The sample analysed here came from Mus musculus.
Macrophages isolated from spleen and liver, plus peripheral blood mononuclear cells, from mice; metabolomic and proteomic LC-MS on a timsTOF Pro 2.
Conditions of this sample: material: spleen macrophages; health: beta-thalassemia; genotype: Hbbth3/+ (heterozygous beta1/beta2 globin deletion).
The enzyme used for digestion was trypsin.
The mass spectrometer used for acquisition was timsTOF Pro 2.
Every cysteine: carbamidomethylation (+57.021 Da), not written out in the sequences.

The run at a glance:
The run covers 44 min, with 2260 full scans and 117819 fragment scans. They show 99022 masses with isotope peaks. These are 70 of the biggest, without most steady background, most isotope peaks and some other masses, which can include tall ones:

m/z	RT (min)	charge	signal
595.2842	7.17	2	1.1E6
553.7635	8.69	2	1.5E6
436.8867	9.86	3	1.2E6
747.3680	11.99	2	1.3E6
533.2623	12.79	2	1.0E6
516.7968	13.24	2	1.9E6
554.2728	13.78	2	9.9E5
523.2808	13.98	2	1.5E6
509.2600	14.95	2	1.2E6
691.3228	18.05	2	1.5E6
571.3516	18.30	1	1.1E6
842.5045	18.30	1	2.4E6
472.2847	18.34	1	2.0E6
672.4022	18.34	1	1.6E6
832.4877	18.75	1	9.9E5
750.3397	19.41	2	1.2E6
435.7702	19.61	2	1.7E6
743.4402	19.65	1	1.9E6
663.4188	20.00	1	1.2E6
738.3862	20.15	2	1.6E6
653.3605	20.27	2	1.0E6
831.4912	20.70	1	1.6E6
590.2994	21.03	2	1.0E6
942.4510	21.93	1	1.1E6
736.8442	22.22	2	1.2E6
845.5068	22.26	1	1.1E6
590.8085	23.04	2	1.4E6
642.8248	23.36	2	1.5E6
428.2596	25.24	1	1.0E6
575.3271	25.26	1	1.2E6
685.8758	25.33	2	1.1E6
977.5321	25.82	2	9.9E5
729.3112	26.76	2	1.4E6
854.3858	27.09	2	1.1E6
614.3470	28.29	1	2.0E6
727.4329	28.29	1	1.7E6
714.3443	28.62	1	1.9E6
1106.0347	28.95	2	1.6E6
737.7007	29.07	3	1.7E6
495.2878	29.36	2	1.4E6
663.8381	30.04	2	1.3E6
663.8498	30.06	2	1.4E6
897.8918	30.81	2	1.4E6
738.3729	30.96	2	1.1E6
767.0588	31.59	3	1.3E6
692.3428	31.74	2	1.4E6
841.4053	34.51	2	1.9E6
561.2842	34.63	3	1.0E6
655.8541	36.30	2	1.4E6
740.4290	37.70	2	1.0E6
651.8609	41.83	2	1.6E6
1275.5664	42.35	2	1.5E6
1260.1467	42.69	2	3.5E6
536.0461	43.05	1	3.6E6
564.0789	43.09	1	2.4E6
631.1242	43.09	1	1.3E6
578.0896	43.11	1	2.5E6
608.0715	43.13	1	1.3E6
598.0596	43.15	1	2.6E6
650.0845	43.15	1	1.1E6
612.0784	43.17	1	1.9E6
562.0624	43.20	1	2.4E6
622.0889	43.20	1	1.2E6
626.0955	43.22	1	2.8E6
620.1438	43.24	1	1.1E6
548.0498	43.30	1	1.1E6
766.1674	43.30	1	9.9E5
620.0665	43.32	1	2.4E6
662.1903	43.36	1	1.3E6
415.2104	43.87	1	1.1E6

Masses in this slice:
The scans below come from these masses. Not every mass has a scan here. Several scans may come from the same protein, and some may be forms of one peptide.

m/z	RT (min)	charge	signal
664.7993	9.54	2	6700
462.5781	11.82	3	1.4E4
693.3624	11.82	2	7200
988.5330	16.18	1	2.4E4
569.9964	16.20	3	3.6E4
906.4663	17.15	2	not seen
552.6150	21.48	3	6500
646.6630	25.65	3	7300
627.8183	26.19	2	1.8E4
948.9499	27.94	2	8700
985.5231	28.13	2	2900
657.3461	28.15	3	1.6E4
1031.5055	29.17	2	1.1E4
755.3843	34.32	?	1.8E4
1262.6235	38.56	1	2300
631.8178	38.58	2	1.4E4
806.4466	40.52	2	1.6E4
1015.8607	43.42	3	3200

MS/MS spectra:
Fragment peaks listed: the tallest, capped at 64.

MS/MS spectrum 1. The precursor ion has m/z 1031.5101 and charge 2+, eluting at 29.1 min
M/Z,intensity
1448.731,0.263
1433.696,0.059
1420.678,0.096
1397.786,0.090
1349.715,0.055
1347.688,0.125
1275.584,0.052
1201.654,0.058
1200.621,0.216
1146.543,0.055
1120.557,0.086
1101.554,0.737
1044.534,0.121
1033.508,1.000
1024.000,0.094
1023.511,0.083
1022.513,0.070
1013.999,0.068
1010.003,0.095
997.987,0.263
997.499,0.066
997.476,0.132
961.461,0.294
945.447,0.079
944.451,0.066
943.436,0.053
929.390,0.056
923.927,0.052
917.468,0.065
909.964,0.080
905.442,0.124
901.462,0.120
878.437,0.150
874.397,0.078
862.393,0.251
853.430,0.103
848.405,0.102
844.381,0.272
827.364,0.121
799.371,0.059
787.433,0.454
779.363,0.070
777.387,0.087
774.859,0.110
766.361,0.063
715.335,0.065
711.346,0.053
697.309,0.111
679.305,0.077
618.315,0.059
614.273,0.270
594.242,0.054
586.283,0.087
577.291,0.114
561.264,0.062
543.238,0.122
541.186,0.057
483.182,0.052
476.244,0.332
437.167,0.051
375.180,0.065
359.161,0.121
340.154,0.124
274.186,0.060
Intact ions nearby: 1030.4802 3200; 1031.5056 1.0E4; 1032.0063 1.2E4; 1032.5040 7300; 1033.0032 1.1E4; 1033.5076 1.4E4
Ranking:
1. EDLQGATFVGQEPLTSDVR (almost certain, 99%)
From: Integrin alpha-L (Itgal, P24063)
Peak assignments:
ion	m/z
y(2)	274.186
b(3)-H2O	340.154
y(4)	476.244
b(5)	543.238
y(5)	577.291
a(6)	586.283
b(6)	614.273
b(7)-H2O	697.309
b(7)	715.335
y(7)	787.433
b(8)-H2O	844.381
b(8)	862.393
b(9)-H2O	943.436
b(9)-NH3	944.451
b(9)-NH3 M+1	945.447
b(9)	961.461
parent-H2O++	1022.513
y(9)	1044.534
y(10)	1101.554
b(11)	1146.543
y(11)	1200.621
b(12)	1275.584
y(12)	1347.688
y(13)	1448.731

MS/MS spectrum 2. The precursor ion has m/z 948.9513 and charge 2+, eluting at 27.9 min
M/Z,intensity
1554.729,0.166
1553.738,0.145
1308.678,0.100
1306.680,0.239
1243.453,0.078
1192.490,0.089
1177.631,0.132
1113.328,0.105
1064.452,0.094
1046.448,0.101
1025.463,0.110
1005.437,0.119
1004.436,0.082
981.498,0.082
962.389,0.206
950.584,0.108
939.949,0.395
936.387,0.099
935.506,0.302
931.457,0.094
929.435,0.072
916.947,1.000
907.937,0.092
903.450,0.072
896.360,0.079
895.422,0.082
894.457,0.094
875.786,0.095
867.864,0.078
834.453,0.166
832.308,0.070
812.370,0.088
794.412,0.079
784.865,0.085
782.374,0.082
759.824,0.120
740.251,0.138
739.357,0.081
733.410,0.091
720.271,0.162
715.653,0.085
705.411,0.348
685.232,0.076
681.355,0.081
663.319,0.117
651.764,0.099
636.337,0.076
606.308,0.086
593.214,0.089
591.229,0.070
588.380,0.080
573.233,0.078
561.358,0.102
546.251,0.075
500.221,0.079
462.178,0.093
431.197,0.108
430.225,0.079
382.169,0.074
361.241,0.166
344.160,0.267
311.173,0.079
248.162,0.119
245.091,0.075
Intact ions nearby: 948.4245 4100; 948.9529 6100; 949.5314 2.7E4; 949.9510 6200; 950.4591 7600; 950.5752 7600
Ranking:
1. M[Oxidation]PVSCEELTEGSSLLTK (almost certain, 99%)
From: Integrin alpha-L (Itgal, P24063)
Peak assignments:
ion	m/z
b(2)	245.091
y(2)	248.162
b(3)	344.160
y(3)	361.241
b(4)	431.197
y(5)	561.358
internal PVSCE	573.233
b(5)	591.229
y(7)	705.411
b(6)	720.271
y(8)	834.453
parent-CH4SO++	916.947
y(9)	935.506
parent-H2O++	939.949
b(8)	962.389
y(11)	1177.631
b(10)	1192.490
y(12)	1306.680
y(14)	1553.738
y(14) M+1	1554.729

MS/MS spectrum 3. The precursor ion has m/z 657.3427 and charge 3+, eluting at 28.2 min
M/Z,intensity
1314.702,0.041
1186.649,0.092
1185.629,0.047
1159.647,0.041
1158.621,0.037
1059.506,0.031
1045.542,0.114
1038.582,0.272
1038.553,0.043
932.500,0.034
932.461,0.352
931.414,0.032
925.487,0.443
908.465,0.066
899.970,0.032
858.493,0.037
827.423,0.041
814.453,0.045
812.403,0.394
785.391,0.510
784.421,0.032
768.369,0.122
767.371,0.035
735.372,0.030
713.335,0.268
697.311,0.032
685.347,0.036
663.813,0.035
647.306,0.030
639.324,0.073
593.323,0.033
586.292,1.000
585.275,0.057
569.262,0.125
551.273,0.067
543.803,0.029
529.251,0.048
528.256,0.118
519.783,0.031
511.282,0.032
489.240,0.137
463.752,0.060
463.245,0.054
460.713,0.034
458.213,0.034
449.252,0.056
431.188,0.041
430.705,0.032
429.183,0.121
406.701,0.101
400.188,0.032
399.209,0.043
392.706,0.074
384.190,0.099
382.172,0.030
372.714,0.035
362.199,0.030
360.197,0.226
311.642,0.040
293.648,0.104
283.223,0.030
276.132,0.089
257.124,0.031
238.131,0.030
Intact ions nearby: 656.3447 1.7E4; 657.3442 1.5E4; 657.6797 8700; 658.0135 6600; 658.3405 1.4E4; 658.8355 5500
Ranking:
1. YQHVGQVLLFQAPEAGGR (almost certain, 99%)
From: Integrin alpha-L (Itgal, P24063)
Peak assignments:
ion	m/z
internal FQ	276.132
y(6)++	293.648
y(4)	360.197
y(8)-H2O++	384.190
b(7)++	406.701
b(3)	429.183
y(9)-NH3++	458.213
b(8)++	463.245
y(5)	489.240
b(9)-NH3++	511.282
b(9)++	519.783
b(4)	528.256
y(6)-NH3	569.262
b(5)	585.275
y(6)	586.292
b(10)++	593.323
y(7)-H2O	639.324
b(6)	713.335
y(8)-H2O	767.371
y(8)-NH3	768.369
y(8)	785.391
b(7)	812.403
b(8)-NH3	908.465
b(8)	925.487
y(9)	932.461
b(9)	1038.582
y(10)	1045.542
y(11)	1158.621
b(10)	1185.629

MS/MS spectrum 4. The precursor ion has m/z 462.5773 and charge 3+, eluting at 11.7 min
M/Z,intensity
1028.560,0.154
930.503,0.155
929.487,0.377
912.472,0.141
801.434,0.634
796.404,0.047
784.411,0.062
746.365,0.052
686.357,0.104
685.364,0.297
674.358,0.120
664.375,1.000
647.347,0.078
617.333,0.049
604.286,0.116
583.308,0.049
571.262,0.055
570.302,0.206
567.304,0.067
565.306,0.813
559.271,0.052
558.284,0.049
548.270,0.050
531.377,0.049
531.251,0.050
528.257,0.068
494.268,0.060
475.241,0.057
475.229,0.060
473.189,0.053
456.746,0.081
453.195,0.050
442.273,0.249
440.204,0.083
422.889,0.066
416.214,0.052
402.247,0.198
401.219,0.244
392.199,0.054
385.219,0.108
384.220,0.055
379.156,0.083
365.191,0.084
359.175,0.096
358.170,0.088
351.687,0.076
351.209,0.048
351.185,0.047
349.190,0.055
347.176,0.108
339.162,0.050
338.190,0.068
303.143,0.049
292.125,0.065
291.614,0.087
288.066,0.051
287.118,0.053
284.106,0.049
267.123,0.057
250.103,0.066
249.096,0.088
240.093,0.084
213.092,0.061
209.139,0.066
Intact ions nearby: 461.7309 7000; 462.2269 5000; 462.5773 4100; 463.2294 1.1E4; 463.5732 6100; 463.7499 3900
Ranking:
1. TQQVQHVYQVR (almost certain, 99%)
From: Integrin alpha-L (Itgal, P24063)
Peak assignments:
ion	m/z
b(3)	358.170
internal VQH	365.191
y(3)-NH3	385.219
y(6)++	401.219
y(3)	402.247
internal QHVY	528.257
y(4)	565.306
y(9)-NH3++	570.302
y(5)-NH3	647.347
y(5)	664.375
y(6)-NH3	784.411
y(6)	801.434
y(7)-NH3	912.472
y(7)	929.487
y(8)	1028.560

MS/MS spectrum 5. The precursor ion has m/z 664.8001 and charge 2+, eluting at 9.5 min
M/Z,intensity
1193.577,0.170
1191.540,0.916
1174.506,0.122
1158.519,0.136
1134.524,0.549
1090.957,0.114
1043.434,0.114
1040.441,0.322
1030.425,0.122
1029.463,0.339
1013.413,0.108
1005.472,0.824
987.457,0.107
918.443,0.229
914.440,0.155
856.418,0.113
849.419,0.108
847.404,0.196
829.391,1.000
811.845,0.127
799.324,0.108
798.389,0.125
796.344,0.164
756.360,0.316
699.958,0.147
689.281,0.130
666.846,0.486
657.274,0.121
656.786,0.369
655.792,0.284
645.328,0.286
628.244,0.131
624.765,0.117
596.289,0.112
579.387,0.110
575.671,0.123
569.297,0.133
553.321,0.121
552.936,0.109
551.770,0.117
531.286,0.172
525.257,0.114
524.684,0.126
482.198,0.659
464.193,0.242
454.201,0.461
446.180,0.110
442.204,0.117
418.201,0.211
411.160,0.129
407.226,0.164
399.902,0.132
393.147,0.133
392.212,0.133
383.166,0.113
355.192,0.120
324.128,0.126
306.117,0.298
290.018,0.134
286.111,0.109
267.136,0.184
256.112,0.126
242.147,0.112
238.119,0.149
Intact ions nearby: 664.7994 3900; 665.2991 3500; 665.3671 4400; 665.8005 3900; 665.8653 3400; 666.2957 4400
Ranking: not identified

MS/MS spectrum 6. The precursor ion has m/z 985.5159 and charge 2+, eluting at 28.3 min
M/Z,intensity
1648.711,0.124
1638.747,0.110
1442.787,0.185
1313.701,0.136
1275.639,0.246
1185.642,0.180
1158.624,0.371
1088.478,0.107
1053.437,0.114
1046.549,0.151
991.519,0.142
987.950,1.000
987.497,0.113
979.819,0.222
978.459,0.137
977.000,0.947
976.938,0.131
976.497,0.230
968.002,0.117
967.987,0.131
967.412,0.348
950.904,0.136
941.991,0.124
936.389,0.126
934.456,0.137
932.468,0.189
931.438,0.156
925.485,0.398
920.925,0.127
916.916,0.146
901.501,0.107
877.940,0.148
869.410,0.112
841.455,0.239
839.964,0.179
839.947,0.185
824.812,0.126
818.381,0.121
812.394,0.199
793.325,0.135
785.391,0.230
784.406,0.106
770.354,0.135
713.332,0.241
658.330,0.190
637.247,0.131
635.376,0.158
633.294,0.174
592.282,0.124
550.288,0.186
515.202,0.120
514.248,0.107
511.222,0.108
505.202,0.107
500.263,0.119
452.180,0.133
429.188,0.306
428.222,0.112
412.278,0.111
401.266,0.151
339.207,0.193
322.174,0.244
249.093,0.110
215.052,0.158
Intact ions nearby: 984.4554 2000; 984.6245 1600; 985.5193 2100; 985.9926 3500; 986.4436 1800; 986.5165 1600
Same neutral mass as scan 3, in a different charge state and at about the same time. Recurring here: that scan's b(3), b(6), b(7), b(8), b(10), y(8), y(9) and y(11).
Ranking:
1. YQHVGQVLLFQAPEAGGR (almost certain, 99%)
From: Integrin alpha-L (Itgal, P24063)
Peak assignments:
ion	m/z
b(3)	429.188
b(4)-NH3	511.222
b(6)	713.332
a(7)	784.406
y(8)	785.391
b(7)	812.394
y(16)++	839.947
b(15)++	841.455
b(8)	925.485
y(9)	932.468
parent-H2O++	976.497
parent-NH3++	977.000
y(11)	1158.624
b(10)	1185.642
b(11)	1313.701
y(14)	1442.787

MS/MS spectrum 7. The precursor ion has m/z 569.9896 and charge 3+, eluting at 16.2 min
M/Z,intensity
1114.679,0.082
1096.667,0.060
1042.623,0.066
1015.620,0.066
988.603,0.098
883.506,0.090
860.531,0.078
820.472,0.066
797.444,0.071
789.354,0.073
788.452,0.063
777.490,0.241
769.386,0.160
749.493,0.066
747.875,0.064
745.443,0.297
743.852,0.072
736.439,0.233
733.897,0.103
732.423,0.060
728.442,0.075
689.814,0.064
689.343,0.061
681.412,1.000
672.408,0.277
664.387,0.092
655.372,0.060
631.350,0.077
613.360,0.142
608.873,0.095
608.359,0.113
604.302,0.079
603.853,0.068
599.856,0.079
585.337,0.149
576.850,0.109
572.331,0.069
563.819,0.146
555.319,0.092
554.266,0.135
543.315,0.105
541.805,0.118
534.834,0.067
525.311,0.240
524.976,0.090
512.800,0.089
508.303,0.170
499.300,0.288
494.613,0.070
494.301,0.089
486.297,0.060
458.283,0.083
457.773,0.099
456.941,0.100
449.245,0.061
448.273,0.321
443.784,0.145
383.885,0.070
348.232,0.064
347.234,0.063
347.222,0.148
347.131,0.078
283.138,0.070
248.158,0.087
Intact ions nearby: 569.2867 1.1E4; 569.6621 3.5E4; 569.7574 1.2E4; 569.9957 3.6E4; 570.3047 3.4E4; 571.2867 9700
Ranking:
1. AM[Oxidation]QPILRPSIHTVTK (highly likely, 90%)
From: Integrin alpha-L (Itgal, P24063)
Peak assignments:
ion	m/z
y(2)	248.158
b(3)-CH4SO	283.138
b(3)	347.131
y(3)	347.222
y(4)	448.273
y(5)	585.337
y(12)-H2O++	672.408
y(12)++	681.412
y(13)-H2O++	736.439
y(13)++	745.443

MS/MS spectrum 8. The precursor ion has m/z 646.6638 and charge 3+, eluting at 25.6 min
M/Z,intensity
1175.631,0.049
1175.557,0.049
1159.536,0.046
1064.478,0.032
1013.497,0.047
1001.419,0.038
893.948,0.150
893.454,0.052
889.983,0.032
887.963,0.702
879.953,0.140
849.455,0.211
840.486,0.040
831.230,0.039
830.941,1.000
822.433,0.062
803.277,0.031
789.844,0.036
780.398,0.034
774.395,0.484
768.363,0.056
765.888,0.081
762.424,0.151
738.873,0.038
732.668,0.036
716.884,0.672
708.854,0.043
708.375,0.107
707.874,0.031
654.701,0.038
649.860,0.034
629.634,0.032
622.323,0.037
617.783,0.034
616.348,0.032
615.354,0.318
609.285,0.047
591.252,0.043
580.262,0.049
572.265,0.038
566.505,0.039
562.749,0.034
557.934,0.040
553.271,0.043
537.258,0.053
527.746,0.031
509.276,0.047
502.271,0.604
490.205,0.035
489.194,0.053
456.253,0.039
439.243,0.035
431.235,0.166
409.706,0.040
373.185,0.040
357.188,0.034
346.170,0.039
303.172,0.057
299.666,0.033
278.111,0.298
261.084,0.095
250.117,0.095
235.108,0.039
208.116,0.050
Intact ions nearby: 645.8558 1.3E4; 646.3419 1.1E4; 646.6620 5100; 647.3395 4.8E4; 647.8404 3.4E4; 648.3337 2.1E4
Ranking:
1. YNLDTRPTQSFLAQAGR (almost certain, 99%)
From: Integrin alpha-L (Itgal, P24063)
Peak assignments:
ion	m/z
internal SF	235.108
a(2)	250.117
b(2)-NH3	261.084
b(2)	278.111
y(6)-NH3++	299.666
y(3)	303.172
b(3)-H2O	373.185
y(4)	431.235
internal TRPT	456.253
b(4)-NH3	489.194
y(5)	502.271
b(10)-NH3++	580.262
y(6)	615.354
y(13)-H2O++	707.874
y(13)-NH3++	708.375
y(13)++	716.884
y(7)	762.424
y(14)-NH3++	765.888
y(14)++	774.395
y(15)-NH3++	822.433
y(15)++	830.941
y(8)	849.455
y(16)++	887.963
b(10)-NH3	1159.536

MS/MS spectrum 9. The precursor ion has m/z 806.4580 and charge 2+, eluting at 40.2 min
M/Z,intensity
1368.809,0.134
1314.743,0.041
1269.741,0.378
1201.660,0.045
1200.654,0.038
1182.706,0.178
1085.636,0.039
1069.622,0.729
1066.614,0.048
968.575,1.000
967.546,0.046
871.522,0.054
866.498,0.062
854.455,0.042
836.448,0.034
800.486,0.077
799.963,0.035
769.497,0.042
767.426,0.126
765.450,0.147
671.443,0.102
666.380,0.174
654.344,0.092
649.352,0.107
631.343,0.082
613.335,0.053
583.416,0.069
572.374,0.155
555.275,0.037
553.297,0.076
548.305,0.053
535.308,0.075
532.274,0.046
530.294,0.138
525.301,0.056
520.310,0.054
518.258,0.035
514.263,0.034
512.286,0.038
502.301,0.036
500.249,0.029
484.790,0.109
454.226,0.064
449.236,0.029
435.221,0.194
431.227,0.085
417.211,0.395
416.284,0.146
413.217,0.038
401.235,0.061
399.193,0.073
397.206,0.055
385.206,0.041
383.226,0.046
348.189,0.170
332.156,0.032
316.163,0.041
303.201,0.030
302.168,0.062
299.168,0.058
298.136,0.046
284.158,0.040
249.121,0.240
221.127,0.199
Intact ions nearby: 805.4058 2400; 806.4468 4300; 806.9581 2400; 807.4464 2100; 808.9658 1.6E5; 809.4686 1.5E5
Ranking:
1. VAQLDTSQWPLLLK (highly likely, 90%)
From: H/ACA ribonucleoprotein complex subunit DKC1 (Dkc1, Q9ESX5)
Peak assignments:
ion	m/z
b(3)	299.168
y(5)	583.416
y(6)	769.497
y(8)-NH3	967.546
y(9)	1085.636
y(10)	1200.654
y(10) M+1	1201.660

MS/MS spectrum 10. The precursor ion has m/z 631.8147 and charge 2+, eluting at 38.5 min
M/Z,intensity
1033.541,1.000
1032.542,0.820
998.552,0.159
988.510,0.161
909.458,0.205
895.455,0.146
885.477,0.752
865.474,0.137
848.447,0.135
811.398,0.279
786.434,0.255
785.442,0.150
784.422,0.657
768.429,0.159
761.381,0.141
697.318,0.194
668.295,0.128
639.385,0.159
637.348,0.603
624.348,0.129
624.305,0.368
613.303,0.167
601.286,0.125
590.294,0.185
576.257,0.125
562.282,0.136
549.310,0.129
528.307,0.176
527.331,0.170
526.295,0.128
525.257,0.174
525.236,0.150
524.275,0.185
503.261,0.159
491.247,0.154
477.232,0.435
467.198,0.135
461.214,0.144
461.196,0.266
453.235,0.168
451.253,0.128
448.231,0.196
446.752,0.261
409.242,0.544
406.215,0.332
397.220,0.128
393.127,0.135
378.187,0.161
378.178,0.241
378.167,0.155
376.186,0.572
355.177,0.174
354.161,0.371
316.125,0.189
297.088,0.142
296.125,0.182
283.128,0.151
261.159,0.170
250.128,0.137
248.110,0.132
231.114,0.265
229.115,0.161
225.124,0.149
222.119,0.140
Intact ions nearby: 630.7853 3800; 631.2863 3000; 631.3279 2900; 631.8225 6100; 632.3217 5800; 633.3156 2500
Ranking:
1. TEFTFLDYVK (almost certain, 99%)
From: Integrin alpha-L (Itgal, P24063)
Peak assignments:
ion	m/z
internal FLD	376.186
b(3)	378.167
y(3)	409.242
b(4)-H2O	461.196
internal TFLD	477.232
y(4)	524.275
internal EFTF	525.236
y(5)	637.348
y(6)	784.422
y(7)	885.477
y(8)	1032.542
y(8) M+1	1033.541

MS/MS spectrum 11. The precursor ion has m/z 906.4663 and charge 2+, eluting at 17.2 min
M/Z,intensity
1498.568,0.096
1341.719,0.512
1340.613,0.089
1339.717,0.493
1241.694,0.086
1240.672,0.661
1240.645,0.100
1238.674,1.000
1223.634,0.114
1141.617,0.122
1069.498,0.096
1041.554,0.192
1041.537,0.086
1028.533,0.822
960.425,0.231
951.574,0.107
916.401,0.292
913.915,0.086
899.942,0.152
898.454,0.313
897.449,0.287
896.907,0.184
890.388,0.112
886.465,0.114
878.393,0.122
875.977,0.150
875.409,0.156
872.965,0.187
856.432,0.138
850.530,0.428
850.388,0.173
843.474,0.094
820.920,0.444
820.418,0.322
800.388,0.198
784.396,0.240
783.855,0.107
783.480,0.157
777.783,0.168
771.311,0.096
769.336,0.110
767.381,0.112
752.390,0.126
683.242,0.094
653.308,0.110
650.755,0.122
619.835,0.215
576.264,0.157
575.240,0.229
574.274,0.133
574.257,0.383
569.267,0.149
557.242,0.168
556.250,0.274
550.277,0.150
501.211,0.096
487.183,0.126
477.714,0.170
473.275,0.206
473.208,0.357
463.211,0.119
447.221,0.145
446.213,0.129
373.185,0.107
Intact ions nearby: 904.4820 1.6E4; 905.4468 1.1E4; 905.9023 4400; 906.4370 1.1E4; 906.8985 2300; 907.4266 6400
Ranking:
1. TAHYTPLPCGSNPLKR (highly likely, 90%)
From: H/ACA ribonucleoprotein complex subunit DKC1 (Dkc1, Q9ESX5)
Peak assignments:
ion	m/z
b(4)	473.208
b(5)-H2O	556.250
b(5)	574.257
y(11)++	619.835
b(6)-H2O	653.308
b(7)	784.396
y(14)++	820.418
y(14)++ M+1	820.920
parent-H2O++	897.449
y(9)	1028.533
y(10)	1141.617
y(11)	1238.674
y(12)	1339.717

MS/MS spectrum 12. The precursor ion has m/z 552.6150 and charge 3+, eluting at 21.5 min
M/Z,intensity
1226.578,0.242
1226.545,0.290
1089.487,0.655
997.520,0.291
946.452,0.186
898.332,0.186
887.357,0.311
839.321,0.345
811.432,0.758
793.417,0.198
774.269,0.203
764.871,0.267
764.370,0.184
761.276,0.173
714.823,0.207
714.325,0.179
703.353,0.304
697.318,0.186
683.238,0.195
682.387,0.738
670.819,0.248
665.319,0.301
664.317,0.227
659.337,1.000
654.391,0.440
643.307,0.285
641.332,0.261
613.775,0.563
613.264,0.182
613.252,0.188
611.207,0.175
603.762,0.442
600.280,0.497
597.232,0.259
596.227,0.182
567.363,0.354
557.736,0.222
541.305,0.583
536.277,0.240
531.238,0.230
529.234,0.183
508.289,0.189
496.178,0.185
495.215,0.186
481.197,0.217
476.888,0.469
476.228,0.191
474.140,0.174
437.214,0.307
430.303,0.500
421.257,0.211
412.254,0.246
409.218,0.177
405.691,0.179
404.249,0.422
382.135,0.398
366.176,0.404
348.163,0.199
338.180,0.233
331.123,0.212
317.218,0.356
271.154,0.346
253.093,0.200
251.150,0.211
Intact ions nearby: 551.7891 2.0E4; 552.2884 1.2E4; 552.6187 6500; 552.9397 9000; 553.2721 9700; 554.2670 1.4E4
Ranking:
1. KSLTNDWEDHLAVK (almost certain, 99%)
From: Heat shock protein HSP 90-beta (Hsp90ab1, P11499)
Peak assignments:
ion	m/z
y(3)	317.218
internal TND	331.123
internal DHL	366.176
internal EDH	382.135
b(4)-H2O	412.254
internal HLAV	421.257
y(4)	430.303
internal DHLA	437.214
y(5)	567.363
b(10)++	613.775
b(6)-H2O	641.332
b(6)	659.337
y(11)++	664.317
y(6)	682.387
b(12)-NH3++	697.318
y(13)++	764.370
y(13)++ M+1	764.871
y(7)-H2O	793.417
y(7)	811.432
y(8)	997.520
b(9)	1089.487
b(10)	1226.545
y(10)	1226.578

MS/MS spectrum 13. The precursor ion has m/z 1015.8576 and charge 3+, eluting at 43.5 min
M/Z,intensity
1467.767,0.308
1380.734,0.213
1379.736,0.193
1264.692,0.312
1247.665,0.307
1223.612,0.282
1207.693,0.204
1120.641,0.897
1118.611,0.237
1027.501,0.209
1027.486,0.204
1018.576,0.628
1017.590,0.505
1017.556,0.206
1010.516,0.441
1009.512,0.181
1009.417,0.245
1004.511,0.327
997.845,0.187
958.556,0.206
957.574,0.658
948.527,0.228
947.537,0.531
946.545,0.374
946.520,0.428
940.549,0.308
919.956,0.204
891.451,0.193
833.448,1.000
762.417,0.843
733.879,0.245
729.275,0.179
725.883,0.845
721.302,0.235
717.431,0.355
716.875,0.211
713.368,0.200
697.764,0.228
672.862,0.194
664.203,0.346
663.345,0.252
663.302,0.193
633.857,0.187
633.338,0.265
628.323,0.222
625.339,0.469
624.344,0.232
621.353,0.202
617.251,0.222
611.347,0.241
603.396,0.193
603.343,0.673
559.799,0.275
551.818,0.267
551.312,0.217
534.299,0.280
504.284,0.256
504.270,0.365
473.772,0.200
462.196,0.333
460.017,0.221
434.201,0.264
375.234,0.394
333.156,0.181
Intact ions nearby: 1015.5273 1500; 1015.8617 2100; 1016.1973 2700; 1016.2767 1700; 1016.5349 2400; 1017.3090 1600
Ranking: no reliable match

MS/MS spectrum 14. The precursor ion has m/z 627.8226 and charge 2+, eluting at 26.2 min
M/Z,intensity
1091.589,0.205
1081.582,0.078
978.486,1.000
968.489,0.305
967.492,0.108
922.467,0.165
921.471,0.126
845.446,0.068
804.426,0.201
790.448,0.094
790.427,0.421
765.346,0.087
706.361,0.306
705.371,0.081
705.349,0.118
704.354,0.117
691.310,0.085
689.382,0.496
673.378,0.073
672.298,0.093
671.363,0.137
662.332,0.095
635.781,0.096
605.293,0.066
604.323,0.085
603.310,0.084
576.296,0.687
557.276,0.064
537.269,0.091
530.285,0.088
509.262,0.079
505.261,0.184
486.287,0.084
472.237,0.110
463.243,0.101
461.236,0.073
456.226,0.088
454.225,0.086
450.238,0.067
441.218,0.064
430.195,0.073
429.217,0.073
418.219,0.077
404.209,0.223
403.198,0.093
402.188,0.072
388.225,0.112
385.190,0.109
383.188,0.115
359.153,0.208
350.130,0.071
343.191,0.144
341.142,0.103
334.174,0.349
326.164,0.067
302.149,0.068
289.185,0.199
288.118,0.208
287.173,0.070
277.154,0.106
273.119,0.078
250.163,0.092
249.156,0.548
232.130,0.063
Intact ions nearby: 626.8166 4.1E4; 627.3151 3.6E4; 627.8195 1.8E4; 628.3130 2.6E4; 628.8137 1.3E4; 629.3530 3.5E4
Ranking:
1. YLGMTLATDAAK (almost certain, 99%)
From: Integrin alpha-L (Itgal, P24063)
Peak assignments:
ion	m/z
a(2)	249.156
b(2)	277.154
internal ATD	288.118
y(3)	289.185
b(3)	334.174
internal ATDA	359.153
internal LGMT	403.198
y(4)	404.209
y(9)++	461.236
y(5)	505.261
y(6)	576.296
y(7)-H2O	671.363
y(7)	689.382
y(8)	790.427
y(9)	921.471
y(10)	978.486
y(11)	1091.589

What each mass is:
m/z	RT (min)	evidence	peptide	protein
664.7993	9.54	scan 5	unassigned	-
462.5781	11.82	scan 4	TQQVQHVYQVR	Itgal
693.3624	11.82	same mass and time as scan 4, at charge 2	TQQVQHVYQVR	Itgal
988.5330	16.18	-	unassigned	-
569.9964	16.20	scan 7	AM[Oxidation]QPILRPSIHTVTK	Itgal
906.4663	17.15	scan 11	TAHYTPLPCGSNPLKR	Dkc1
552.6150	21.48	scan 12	KSLTNDWEDHLAVK	Hsp90ab1
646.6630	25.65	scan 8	YNLDTRPTQSFLAQAGR	Itgal
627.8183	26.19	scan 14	YLGMTLATDAAK	Itgal
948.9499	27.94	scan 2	M[Oxidation]PVSCEELTEGSSLLTK	Itgal
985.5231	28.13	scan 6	YQHVGQVLLFQAPEAGGR	Itgal
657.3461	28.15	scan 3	YQHVGQVLLFQAPEAGGR	Itgal
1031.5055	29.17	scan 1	EDLQGATFVGQEPLTSDVR	Itgal
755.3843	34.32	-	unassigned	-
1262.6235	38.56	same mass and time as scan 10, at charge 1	TEFTFLDYVK	Itgal
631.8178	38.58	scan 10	TEFTFLDYVK	Itgal
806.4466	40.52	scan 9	VAQLDTSQWPLLLK	Dkc1
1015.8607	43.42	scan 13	unassigned	-

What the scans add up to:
- Scans 1, 2, 3, 4, 6, 7, 8, 10 and 14: 8 peptides of Integrin alpha-L (Itgal, P24063). These scans cover residues 24-40, 91-102, 201-210, 380-398, 425-442, 746-760, 837-853 and 942-952 of its 1162 residues.
- Scans 9 and 11: 2 peptides of H/ACA ribonucleoprotein complex subunit DKC1 (Dkc1, Q9ESX5). These scans cover residues 44-57 and 66-81 of its 509 residues.